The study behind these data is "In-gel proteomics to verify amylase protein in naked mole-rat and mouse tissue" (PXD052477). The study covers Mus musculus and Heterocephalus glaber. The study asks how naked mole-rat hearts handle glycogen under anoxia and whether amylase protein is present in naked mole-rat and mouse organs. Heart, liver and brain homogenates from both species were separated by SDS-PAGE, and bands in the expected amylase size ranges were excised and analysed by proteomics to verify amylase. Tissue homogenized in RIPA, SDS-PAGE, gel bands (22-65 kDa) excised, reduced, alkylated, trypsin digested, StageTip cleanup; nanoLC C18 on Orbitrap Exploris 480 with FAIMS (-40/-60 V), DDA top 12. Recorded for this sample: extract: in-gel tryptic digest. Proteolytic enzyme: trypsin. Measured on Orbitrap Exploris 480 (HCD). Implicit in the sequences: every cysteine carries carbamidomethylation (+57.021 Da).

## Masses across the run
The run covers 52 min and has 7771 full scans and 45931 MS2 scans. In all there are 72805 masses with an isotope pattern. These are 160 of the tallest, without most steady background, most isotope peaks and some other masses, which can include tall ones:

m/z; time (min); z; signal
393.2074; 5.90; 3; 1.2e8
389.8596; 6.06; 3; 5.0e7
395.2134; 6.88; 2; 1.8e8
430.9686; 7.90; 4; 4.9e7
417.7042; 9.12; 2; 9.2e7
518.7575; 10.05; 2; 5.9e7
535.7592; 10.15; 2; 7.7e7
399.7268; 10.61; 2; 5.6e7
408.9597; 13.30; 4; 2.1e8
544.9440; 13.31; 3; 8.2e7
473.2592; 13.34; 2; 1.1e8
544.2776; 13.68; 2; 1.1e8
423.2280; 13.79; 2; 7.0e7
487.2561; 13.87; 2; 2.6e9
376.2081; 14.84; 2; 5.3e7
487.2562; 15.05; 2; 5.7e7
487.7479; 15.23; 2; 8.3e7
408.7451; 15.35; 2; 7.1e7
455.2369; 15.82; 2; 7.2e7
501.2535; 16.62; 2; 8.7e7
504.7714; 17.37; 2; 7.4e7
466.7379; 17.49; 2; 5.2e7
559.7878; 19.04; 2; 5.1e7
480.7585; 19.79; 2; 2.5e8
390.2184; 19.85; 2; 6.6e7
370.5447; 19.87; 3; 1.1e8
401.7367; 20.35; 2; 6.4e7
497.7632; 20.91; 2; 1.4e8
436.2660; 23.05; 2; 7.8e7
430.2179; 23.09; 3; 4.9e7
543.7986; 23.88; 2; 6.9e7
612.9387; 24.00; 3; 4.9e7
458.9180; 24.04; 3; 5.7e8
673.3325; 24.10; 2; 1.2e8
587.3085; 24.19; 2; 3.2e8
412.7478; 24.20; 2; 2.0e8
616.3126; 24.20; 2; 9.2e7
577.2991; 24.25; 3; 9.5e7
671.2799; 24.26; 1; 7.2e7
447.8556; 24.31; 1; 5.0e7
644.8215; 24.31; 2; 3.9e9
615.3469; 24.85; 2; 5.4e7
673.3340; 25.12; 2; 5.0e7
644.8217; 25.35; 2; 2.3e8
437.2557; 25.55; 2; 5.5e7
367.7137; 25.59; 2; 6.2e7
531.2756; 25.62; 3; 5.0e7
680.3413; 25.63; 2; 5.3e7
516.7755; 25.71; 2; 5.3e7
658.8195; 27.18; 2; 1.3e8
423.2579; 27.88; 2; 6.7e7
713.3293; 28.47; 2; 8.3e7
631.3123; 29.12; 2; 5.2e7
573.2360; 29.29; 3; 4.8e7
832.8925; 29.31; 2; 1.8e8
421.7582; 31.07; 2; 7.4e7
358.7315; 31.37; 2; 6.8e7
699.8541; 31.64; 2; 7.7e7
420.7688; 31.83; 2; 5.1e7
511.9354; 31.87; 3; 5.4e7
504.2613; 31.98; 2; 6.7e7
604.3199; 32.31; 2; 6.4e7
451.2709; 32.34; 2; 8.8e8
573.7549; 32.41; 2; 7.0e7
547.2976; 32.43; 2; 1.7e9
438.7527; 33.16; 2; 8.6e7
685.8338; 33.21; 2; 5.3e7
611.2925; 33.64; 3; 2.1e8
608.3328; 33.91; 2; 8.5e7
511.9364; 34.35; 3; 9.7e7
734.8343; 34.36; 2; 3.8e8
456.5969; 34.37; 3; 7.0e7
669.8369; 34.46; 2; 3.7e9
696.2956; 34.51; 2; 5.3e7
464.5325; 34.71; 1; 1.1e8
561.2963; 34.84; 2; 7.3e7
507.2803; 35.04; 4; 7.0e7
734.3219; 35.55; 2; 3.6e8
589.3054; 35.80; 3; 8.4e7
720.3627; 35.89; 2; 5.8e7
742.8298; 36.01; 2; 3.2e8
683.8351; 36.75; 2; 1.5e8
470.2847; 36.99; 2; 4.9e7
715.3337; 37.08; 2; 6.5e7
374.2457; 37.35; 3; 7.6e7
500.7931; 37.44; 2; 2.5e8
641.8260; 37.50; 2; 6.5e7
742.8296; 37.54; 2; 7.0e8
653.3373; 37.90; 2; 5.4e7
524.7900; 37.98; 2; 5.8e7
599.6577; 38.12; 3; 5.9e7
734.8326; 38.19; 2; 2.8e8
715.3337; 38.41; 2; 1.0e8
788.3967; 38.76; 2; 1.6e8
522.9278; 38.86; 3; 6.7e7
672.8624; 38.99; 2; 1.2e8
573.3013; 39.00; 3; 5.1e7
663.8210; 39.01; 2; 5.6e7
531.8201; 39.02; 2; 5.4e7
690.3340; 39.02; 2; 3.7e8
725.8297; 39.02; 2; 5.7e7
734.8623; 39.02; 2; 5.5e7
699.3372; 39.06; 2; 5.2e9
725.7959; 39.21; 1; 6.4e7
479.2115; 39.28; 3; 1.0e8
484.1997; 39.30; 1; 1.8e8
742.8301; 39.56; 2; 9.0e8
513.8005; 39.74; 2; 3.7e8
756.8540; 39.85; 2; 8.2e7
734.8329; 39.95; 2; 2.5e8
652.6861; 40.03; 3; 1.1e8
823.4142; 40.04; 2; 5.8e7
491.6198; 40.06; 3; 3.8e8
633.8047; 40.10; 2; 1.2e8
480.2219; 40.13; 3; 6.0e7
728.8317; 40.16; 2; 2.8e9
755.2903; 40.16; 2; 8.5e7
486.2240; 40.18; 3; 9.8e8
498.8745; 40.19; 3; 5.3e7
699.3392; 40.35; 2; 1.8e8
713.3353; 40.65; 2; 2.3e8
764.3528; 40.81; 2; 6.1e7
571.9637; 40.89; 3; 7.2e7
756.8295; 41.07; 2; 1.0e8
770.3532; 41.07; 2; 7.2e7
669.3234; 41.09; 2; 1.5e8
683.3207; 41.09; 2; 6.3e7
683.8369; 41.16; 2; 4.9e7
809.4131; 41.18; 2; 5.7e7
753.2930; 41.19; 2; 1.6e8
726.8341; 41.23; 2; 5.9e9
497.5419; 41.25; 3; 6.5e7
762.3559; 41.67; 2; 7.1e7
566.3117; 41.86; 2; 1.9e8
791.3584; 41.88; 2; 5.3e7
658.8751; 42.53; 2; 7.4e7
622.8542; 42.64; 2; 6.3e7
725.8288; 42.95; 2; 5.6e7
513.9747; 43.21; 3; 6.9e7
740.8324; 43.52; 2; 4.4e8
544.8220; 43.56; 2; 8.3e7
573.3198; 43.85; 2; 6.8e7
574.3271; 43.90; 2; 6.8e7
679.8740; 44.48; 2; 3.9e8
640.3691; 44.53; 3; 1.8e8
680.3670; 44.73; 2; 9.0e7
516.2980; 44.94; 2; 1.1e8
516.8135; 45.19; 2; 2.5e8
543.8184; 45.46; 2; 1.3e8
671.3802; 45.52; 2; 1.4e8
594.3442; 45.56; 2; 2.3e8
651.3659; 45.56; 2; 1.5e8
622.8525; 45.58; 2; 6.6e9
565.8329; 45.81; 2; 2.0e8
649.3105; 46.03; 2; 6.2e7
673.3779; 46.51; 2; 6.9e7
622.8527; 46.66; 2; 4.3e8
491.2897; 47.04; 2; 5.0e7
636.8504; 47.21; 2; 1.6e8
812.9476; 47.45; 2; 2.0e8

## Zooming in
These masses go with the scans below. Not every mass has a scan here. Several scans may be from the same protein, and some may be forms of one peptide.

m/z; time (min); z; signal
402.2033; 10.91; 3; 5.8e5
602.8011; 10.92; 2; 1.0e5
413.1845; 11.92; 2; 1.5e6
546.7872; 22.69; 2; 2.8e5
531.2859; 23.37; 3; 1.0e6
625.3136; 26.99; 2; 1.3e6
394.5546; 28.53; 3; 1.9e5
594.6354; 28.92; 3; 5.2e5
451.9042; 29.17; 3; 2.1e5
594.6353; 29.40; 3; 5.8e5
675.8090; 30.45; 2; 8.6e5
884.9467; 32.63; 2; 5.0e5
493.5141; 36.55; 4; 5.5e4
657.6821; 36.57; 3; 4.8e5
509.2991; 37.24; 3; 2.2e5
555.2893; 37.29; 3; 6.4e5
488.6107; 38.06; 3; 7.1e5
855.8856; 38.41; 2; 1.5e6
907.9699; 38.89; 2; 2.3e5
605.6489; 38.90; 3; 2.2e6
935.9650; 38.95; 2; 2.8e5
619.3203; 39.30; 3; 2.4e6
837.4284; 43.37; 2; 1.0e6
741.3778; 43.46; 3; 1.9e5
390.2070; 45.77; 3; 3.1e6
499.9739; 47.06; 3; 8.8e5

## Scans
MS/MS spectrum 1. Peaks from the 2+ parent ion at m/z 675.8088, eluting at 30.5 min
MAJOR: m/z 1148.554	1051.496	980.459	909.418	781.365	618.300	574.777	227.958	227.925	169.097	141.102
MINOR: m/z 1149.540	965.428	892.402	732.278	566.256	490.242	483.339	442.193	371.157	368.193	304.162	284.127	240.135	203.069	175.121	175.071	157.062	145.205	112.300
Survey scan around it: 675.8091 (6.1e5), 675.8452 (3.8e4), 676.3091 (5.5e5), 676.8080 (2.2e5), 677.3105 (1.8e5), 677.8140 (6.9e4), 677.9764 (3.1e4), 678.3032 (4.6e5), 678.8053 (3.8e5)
Labelled peaks: 175.121: y1 +R, 304.162: y2 +E, 490.242: y3 +W, 618.300: y4 +Q, 781.365: y5 +Y, 909.418: y6 +Q, 980.459: y7 +A, 1051.496: y8 +A, 1148.554: y9 +P, 574.777: y9++, 203.069: b2 +SD, 371.157: b4 +PA, 442.193: b5 +A, 892.402: y6-NH3, 175.071: a2, 141.102: internal PA-CO, 169.097: internal PA, 240.135: internal PAA, 284.127: internal DPA, 368.193: internal PAAQ
Hits:
1. SDPAAQYQWER | firm

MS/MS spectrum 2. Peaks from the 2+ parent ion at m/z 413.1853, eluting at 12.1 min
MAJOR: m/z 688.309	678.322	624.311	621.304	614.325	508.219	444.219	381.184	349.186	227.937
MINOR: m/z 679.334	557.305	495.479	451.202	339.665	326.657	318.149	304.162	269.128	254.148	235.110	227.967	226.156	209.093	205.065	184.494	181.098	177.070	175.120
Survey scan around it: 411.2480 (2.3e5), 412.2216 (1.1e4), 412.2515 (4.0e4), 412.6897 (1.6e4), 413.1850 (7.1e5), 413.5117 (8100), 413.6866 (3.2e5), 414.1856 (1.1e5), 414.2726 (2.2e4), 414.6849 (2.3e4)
Labelled peaks: 175.120: y1 +R, 304.162: y2 +E, 451.202: y3 +M[Oxidation], 508.219: y4 +G, 621.304: y5 +L, 678.322: y6 +G, 339.665: y6++, 205.065: b2 +M[Oxidation]G, 318.149: b3 +L, 444.219: y4-CH4SO, 557.305: y5-CH4SO, 614.325: y6-CH4SO, 254.148: b3-CH4SO, 177.070: a2, 381.184: parent-CH4SO++
Hits:
1. M[Oxidation]GLGM[Oxidation]ER | good
2. M[Oxidation]GLSMDR | speculative
Another sequence also explains some of the peaks.

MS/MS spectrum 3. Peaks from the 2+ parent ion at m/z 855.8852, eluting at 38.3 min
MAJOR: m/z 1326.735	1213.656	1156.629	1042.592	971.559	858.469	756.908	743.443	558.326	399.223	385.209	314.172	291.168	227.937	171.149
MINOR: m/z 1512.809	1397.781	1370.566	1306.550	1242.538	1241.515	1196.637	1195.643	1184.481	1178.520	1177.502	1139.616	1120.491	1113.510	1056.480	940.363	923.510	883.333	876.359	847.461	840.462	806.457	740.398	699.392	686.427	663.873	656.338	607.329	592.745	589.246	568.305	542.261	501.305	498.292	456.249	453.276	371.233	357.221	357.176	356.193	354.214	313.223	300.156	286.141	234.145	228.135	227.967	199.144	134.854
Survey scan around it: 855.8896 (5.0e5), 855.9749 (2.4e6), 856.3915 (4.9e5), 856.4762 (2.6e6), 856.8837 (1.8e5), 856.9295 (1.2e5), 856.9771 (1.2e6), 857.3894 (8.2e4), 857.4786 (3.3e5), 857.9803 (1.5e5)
Labelled peaks: 883.333: y8, 940.363: y9 +G, 1184.481: y11 +PF, 592.745: y11++, 1241.515: y12 +G, 1370.566: y13 +E, 228.135: b3 +IGG, 589.246: y5-NH3
Hits:
1. IGGIEGPFGGGM[Dioxidation]ENMGR | speculative
2. IGGIEGPFGGGMENM[Dioxidation]GR | speculative
Same sequence; the site is what is uncertain.

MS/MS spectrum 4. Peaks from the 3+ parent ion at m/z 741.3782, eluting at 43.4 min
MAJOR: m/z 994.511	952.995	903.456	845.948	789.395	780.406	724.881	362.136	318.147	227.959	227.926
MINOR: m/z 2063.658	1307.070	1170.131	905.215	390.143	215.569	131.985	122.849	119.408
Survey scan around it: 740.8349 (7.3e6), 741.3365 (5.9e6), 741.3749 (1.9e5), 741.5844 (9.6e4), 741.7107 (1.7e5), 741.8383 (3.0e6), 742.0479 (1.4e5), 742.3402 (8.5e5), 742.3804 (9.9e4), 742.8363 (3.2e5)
Labelled peaks: 724.881: y13++, 789.395: y14++ +E, 845.948: y15++ +L, 903.456: y16++ +D, 952.995: y17++ +V, 318.147: b3 +AVM[Oxidation], 780.406: y14-H2O++, 362.136: internal M[Oxidation]VD
Hits:
1. AVM[Oxidation]VDLEPSVVDEVRAGTYR | good

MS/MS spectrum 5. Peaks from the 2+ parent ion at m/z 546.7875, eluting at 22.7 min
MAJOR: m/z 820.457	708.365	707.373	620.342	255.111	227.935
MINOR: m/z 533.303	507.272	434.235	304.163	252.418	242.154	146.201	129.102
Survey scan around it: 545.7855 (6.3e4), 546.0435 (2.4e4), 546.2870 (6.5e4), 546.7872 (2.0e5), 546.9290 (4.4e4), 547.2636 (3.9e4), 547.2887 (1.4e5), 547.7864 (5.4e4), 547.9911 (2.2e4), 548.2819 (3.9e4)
Labelled peaks: 434.235: y4, 533.303: y5 +V, 620.342: y6 +S, 707.373: y7 +S, 820.457: y8 +L, 255.111: b3-H2O
Hits:
1. NGTLSSVTSAR | firm

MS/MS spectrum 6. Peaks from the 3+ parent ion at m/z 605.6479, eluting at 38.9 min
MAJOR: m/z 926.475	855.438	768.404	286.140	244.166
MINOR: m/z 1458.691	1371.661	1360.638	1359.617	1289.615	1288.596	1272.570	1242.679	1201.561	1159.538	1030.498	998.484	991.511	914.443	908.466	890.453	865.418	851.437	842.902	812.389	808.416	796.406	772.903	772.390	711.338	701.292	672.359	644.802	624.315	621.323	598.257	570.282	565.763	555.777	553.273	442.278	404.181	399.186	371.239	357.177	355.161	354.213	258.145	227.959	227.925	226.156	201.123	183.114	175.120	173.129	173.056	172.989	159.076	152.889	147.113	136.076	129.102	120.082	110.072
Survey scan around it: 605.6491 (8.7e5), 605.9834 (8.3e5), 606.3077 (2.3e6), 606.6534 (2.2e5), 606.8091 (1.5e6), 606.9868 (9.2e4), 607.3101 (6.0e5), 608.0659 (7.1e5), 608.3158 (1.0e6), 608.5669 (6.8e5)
Labelled peaks: 147.113: y1 +K, 244.166: y2 +P, 672.359: y6, 890.453: y8 +AF, 991.511: y9 +T, 621.323: y11++ +HL, 772.390: y14++ +SSQ, 851.437: y16++ +SA, 201.123: b2 +IS, 711.338: b7, 129.102: y1-H2O, 226.156: y2-H2O, 842.902: y16-NH3++, 183.114: b2-H2O, 173.129: a2, 110.072: imm H, 120.082: imm F
Hits:
1. ISASSQHLTAFEEAVPK | firm

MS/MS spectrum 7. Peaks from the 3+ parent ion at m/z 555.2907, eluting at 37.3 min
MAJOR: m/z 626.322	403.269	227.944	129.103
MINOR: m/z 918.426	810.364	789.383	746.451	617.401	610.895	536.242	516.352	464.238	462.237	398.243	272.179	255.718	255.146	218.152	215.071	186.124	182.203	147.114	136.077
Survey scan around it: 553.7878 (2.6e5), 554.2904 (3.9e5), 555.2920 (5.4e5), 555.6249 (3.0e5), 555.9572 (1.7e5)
Labelled peaks: 147.114: y1 +K, 218.152: y2 +A, 403.269: y4 +GK, 516.352: y5 +I, 617.401: y6 +T, 746.451: y7 +E, 626.322: b6, 789.383: b7 +Y, 918.426: b8 +E, 129.103: y1-H2O, 186.124: internal GK, 536.242: internal KDYE, 136.077: imm Y
Hits:
1. [Gln->pyro-Glu]-QASLKDYEETIGKAK | firm

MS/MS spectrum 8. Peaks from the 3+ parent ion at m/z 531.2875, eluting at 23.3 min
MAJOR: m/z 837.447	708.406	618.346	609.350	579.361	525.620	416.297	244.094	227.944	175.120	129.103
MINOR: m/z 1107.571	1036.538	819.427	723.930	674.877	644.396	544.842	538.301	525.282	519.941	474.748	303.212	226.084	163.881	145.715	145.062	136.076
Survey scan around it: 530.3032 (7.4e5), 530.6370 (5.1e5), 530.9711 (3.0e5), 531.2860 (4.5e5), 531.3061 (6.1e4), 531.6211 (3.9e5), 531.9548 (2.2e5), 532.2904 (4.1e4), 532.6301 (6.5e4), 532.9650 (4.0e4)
Labelled peaks: 175.120: y1 +R, 303.212: y2 +K, 416.297: y3 +I, 579.361: y4 +Y, 708.406: y5 +E, 837.447: y6 +E, 1036.538: y8 +AQ, 1107.571: y9 +A, 618.346: y10++ +K, 674.877: y11++ +L, 244.094: b2 +EN, 819.427: y6-H2O, 474.748: y7-NH3++, 226.084: b2-H2O, 538.301: b5-H2O, 525.282: parent-H2O+++, 525.620: parent-NH3+++, 136.076: imm Y
Hits:
1. ENLKAAQEEYIKR | firm

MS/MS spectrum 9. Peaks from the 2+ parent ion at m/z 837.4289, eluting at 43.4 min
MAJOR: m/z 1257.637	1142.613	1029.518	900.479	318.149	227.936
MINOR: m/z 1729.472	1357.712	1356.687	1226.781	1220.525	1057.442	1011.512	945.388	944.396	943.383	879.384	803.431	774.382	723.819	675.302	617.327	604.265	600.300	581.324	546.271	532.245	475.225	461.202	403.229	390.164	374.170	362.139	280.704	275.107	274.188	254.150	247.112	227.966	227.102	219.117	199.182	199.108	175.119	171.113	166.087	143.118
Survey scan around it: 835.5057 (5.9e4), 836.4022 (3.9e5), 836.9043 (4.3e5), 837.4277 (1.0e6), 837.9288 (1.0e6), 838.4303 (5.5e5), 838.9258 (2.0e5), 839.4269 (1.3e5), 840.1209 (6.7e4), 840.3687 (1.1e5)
Labelled peaks: 175.119: y1 +R, 274.188: y2 +V, 403.229: y3 +E, 617.327: y5 +VD, 803.431: y7 +SV, 900.479: y8 +P, 1029.518: y9 +E, 1142.613: y10 +L, 1257.637: y11 +D, 1356.687: y12 +V, 171.113: b2 +AV, 318.149: b3 +M[Oxidation], 532.245: b5 +VD, 774.382: b7 +LE, 600.300: y5-NH3, 1011.512: y9-H2O, 254.150: b3-CH4SO, 143.118: a2, 199.108: internal EP-CO, 219.117: internal VM[Oxidation]-CO, 227.102: internal EP, 247.112: internal VM[Oxidation], 362.139: internal M[Oxidation]VD, 475.225: internal M[Oxidation]VDL
Hits:
1. AVM[Oxidation]VDLEPSVVDEVR | firm

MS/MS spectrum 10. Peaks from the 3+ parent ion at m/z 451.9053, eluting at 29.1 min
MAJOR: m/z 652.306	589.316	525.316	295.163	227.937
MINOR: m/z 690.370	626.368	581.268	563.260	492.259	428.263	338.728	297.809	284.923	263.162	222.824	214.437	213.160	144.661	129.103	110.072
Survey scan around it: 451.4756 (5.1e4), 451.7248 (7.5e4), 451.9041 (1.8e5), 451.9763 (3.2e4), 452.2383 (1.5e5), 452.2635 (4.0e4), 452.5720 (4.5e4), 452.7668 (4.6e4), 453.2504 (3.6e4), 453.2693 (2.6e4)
Labelled peaks: 492.259: y4, 589.316: y5 +P, 295.163: y5++, 581.268: b6, 652.306: b7 +A, 428.263: y4-CH4SO, 525.316: y5-CH4SO, 263.162: y5-CH4SO++, 563.260: b6-H2O, 110.072: imm H
Hits:
1. AEHGSVALPAVM[Oxidation]R | good

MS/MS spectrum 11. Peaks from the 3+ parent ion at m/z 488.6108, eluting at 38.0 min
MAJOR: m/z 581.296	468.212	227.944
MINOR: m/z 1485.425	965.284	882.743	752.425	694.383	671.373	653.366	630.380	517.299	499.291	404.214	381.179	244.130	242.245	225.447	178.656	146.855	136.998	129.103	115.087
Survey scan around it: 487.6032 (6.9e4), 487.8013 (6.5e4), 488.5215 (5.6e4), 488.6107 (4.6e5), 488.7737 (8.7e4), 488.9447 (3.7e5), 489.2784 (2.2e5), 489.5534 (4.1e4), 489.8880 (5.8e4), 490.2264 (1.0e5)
Labelled peaks: 381.179: y3 +M[Oxidation]SK, 468.212: y4 +S, 581.296: y5 +L, 694.383: y6 +L, 499.291: b5, 671.373: b7 +AT, 129.103: y1-H2O, 404.214: y4-CH4SO, 517.299: y5-CH4SO, 630.380: y6-CH4SO, 653.366: b7-H2O, 752.425: b8-H2O, 115.087: a2, 244.130: internal DK
Hits:
1. AALDKATVLLSM[Oxidation]SK | good

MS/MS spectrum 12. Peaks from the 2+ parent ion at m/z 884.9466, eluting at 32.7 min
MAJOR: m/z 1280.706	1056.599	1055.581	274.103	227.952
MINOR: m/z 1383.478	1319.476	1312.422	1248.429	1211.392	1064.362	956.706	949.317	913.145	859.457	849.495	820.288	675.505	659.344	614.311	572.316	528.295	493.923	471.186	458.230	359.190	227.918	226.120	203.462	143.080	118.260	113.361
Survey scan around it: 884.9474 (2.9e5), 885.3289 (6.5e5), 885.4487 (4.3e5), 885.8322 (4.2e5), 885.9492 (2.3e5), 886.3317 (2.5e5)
Labelled peaks: 572.316: y6, 659.344: y7 +S, 859.457: y9 +SL, 1055.581: y11 +PV, 528.295: y11++, 1280.706: y13 +PQ, 274.103: b3 +TDG, 458.230: y5-NH3, 471.186: b5-H2O
Hits:
1. TDGTNPQPVSLSPGGVSR | good

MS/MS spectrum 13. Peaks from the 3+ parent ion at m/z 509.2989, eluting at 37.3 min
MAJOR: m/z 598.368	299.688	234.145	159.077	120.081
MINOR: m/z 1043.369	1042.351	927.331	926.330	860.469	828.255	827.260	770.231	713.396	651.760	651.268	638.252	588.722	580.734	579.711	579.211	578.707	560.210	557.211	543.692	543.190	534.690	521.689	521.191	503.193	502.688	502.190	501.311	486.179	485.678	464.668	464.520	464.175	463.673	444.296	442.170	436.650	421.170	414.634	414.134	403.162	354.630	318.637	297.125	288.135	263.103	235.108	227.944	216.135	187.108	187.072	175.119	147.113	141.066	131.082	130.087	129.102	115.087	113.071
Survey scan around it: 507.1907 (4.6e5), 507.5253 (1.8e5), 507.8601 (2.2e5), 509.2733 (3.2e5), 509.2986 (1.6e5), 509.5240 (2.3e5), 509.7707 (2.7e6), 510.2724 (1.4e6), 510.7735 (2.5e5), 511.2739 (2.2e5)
Labelled peaks: no assignments
Hits: no confident match

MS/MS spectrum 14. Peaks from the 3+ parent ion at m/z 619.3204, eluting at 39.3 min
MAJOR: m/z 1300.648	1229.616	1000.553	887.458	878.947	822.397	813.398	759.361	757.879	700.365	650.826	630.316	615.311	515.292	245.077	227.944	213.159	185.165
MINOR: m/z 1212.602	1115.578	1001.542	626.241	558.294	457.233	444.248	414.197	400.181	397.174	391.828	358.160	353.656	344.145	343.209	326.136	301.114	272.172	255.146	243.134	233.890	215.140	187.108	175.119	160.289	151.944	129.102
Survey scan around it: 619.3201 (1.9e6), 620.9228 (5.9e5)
Labelled peaks: 175.119: y1 +R, 272.172: y2 +P, 343.209: y3 +A, 515.292: y5 +AT, 630.316: y6 +D, 759.361: y7 +E, 887.458: y8 +K, 1000.553: y9 +I, 1115.578: y10 +D, 558.294: y10++, 1229.616: y11 +N, 615.311: y11++, 1300.648: y12 +A, 650.826: y12++, 700.365: y13++ +V, 757.879: y14++ +D, 822.397: y15++ +E, 878.947: y16++ +L, 213.159: b2 +VL, 457.233: b4 +ED, 255.146: y2-NH3, 1212.602: y11-NH3, 813.398: y15-H2O++, 185.165: a2, 215.140: internal LE-CO, 243.134: internal LE, 245.077: internal ED, 301.114: internal AND, 326.136: internal EDV-H2O, 344.145: internal EDV, 358.160: internal LED, 400.181: internal DVAN, 414.197: internal ANDI
Hits:
1. VLEDVANDIKEDATAPR | firm

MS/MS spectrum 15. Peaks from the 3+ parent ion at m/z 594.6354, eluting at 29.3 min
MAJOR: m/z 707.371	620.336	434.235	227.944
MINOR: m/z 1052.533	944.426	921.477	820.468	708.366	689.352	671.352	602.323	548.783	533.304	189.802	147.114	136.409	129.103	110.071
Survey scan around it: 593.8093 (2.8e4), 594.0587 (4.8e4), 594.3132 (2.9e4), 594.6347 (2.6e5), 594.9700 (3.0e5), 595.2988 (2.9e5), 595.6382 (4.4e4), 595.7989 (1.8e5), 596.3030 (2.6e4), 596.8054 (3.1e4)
Against scan 5, the neutral mass is about 689.32 Da heavier. The peaks in common include that scan's y4, y5, y6, y7 and y8.
Labelled peaks: 434.235: y4, 533.304: y5 +V, 620.336: y6 +S, 707.371: y7 +S, 820.468: y8 +L, 689.352: b7, 602.323: y6-H2O, 944.426: b10-H2O
Hits:
1. GSDTISKN[Deamidated]GTLSSVTSAR | good

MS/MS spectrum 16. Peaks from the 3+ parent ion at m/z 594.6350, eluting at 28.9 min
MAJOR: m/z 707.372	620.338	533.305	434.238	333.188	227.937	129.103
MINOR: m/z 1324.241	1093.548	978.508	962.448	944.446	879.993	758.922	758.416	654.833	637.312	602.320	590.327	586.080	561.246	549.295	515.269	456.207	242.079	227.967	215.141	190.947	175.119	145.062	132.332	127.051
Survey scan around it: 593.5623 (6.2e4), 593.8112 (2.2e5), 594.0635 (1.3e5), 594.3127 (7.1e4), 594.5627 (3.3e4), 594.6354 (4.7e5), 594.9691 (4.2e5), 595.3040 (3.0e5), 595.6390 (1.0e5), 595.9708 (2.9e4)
Labelled peaks: 175.119: y1 +R, 333.188: y3 +SA, 434.238: y4 +T, 533.305: y5 +V, 620.338: y6 +S, 707.372: y7 +S, 978.508: y10 +GTL, 1093.548: y11 +N[Deamidated], 654.833: y13++ +SK, 145.062: b2 +GS, 561.246: b6, 962.448: b10, 602.320: y6-H2O, 127.051: b2-H2O, 242.079: b3-H2O, 456.207: b5-H2O, 944.446: b10-H2O, 215.141: internal TI
Hits:
1. GSDTISKN[Deamidated]GTLSSVTSAR | tentative
2. GSDTLSKN[Deamidated]GTLSSVTSAR | tentative
These differ only by I and L, which have the same mass.

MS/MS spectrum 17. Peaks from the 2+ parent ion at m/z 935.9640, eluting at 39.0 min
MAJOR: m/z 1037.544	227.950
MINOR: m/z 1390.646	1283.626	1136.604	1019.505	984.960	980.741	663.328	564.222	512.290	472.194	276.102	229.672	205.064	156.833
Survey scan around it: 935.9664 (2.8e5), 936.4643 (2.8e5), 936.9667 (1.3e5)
Labelled peaks: 512.290: y5, 1037.544: y10, 1136.604: y11 +V, 1283.626: y12 +M[Oxidation], 205.064: b2 +M[Oxidation]G, 276.102: b3 +A, 472.194: b5-NH3
Hits:
1. M[Oxidation]GAVNVM[Oxidation]VPAQTQHGSLV | good

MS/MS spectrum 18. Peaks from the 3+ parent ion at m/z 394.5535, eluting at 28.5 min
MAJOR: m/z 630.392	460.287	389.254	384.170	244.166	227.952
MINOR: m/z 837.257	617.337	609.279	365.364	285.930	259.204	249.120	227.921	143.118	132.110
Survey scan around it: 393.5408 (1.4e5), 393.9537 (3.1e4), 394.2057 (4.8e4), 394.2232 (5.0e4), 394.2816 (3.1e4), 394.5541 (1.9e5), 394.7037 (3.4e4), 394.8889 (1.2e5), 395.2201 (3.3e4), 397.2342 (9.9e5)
Labelled peaks: 389.254: y3 +TLR, 460.287: y4 +A, 630.392: y6 +GL, 384.170: b3 +VHM[Oxidation], 609.279: b6 +PAG
Hits:
1. VHM[Oxidation]PAGLATLR | firm

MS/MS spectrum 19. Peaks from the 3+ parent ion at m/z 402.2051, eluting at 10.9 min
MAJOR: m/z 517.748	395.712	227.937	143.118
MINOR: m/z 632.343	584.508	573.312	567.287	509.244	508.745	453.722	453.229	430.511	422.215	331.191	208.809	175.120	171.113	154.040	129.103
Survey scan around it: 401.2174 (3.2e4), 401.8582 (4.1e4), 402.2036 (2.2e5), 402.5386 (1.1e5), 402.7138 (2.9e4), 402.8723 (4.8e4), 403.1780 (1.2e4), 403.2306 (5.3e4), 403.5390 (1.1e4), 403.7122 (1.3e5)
Labelled peaks: 175.120: y1 +R, 331.191: y6++, 395.712: y7++ +E, 453.229: y8++ +D, 517.748: y9++ +E, 567.287: y10++ +V, 171.113: b2 +AV, 573.312: y5-NH3, 508.745: y9-H2O++, 143.118: a2
Hits:
1. AVEDEATRGTR | good

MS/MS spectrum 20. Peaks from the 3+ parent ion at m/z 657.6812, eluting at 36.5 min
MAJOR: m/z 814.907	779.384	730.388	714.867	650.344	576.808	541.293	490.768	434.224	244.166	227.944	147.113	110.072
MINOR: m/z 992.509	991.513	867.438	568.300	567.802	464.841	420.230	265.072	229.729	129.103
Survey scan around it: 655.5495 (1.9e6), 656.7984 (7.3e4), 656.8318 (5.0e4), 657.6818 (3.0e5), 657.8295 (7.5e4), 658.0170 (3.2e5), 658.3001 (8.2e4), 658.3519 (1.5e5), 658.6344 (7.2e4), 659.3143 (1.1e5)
Compared with scan 6, this peptide measures about 156.10 Da heavier. Shared peaks include that scan's y1, y2 and y9. Shifted by that mass: scan 6's b7 to 867.438 (b8 here).
Labelled peaks: 147.113: y1 +K, 244.166: y2 +P, 991.513: y9, 730.388: b7, 867.438: b8 +H, 434.224: b8++, 490.768: b9++ +L, 541.293: b10++ +T, 576.808: b11++ +A, 650.344: b12++ +F, 714.867: b13++ +E, 779.384: b14++ +E, 814.907: b15++ +A, 129.103: y1-H2O, 567.802: b11-H2O++, 568.300: b11-NH3++, 110.072: imm H, 992.509: y9 isotope
Hits:
1. RISASSQHLTAFEEAVPK | firm

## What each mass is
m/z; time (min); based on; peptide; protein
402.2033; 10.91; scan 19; AVEDEATRGTR; Tln2
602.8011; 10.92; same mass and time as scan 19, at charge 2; AVEDEATRGTR; Tln2
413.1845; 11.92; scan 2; M[Oxidation]GLGM[Oxidation]ER; Heterogeneous nuclear ribonucleoprotein M (G5B4L7)
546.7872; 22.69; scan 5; NGTLSSVTSAR; Endothelial cell-selective adhesion molecule (G5C499)
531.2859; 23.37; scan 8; ENLKAAQEEYIKR; Aldoa
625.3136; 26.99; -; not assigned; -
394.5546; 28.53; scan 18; VHM[Oxidation]PAGLATLR; Endothelial cell-selective adhesion molecule (G5C499)
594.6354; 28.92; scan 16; GSDTISKN[Deamidated]GTLSSVTSAR (I or L uncertain); Endothelial cell-selective adhesion molecule (G5C499)
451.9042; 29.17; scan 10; AEHGSVALPAVM[Oxidation]R; Tln2
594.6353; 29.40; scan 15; GSDTISKN[Deamidated]GTLSSVTSAR; Endothelial cell-selective adhesion molecule (G5C499)
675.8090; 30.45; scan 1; SDPAAQYQWER; Endothelial cell-selective adhesion molecule (G5C499)
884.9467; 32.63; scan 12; TDGTNPQPVSLSPGGVSR; Endothelial cell-selective adhesion molecule (G5C499)
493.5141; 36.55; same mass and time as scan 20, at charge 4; RISASSQHLTAFEEAVPK; DNPEP
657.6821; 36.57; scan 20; RISASSQHLTAFEEAVPK; DNPEP
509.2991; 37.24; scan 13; not assigned; -
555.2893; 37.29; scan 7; [Gln->pyro-Glu]-QASLKDYEETIGKAK; Aldh7a1
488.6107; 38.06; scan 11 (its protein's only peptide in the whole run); AALDKATVLLSM[Oxidation]SK; Pdcd4 (rests on one peptide)
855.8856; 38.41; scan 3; IGGIEGPFGGGM[Dioxidation]ENMGR (only a guess); Heterogeneous nuclear ribonucleoprotein M (G5B4L7), if the peptide is right
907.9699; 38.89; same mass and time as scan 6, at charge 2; ISASSQHLTAFEEAVPK; DNPEP
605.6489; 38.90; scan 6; ISASSQHLTAFEEAVPK; DNPEP
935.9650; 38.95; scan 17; M[Oxidation]GAVNVM[Oxidation]VPAQTQHGSLV; Endothelial cell-selective adhesion molecule (G5C499)
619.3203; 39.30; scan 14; VLEDVANDIKEDATAPR; Endothelial cell-selective adhesion molecule (G5C499)
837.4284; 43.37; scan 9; AVM[Oxidation]VDLEPSVVDEVR; Tubulin alpha chain (G5BWP1)
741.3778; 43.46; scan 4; AVM[Oxidation]VDLEPSVVDEVRAGTYR; Tubulin alpha chain (G5BWP1)
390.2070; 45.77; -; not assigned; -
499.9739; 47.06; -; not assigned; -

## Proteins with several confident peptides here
- Scans 1, 5, 12, 14, 15, 16, 17 and 18: 7 peptides of Endothelial cell-selective adhesion molecule (GW7_08046, G5C499, Heterocephalus glaber). These scans cover residues 33-43, 178-188, 278-294, 301-318, 351-368 and 374-391 of its 391 residues.
- Scans 4 and 9: 2 peptides of Tubulin alpha chain (GW7_16361, G5BWP1, Heterocephalus glaber). These scans cover residues 117-136 of its 501 residues.
- Scans 6 and 20: 2 peptides of Aspartyl aminopeptidase (DNPEP, G5AKJ4, Heterocephalus glaber). These scans cover residues 346-363 of its 499 residues.
- Scans 10 and 19: 2 peptides of Talin-2 (Tln2, Q71LX4, Mus musculus). These scans cover residues 446-458 and 2046-2056 of its 2375 residues.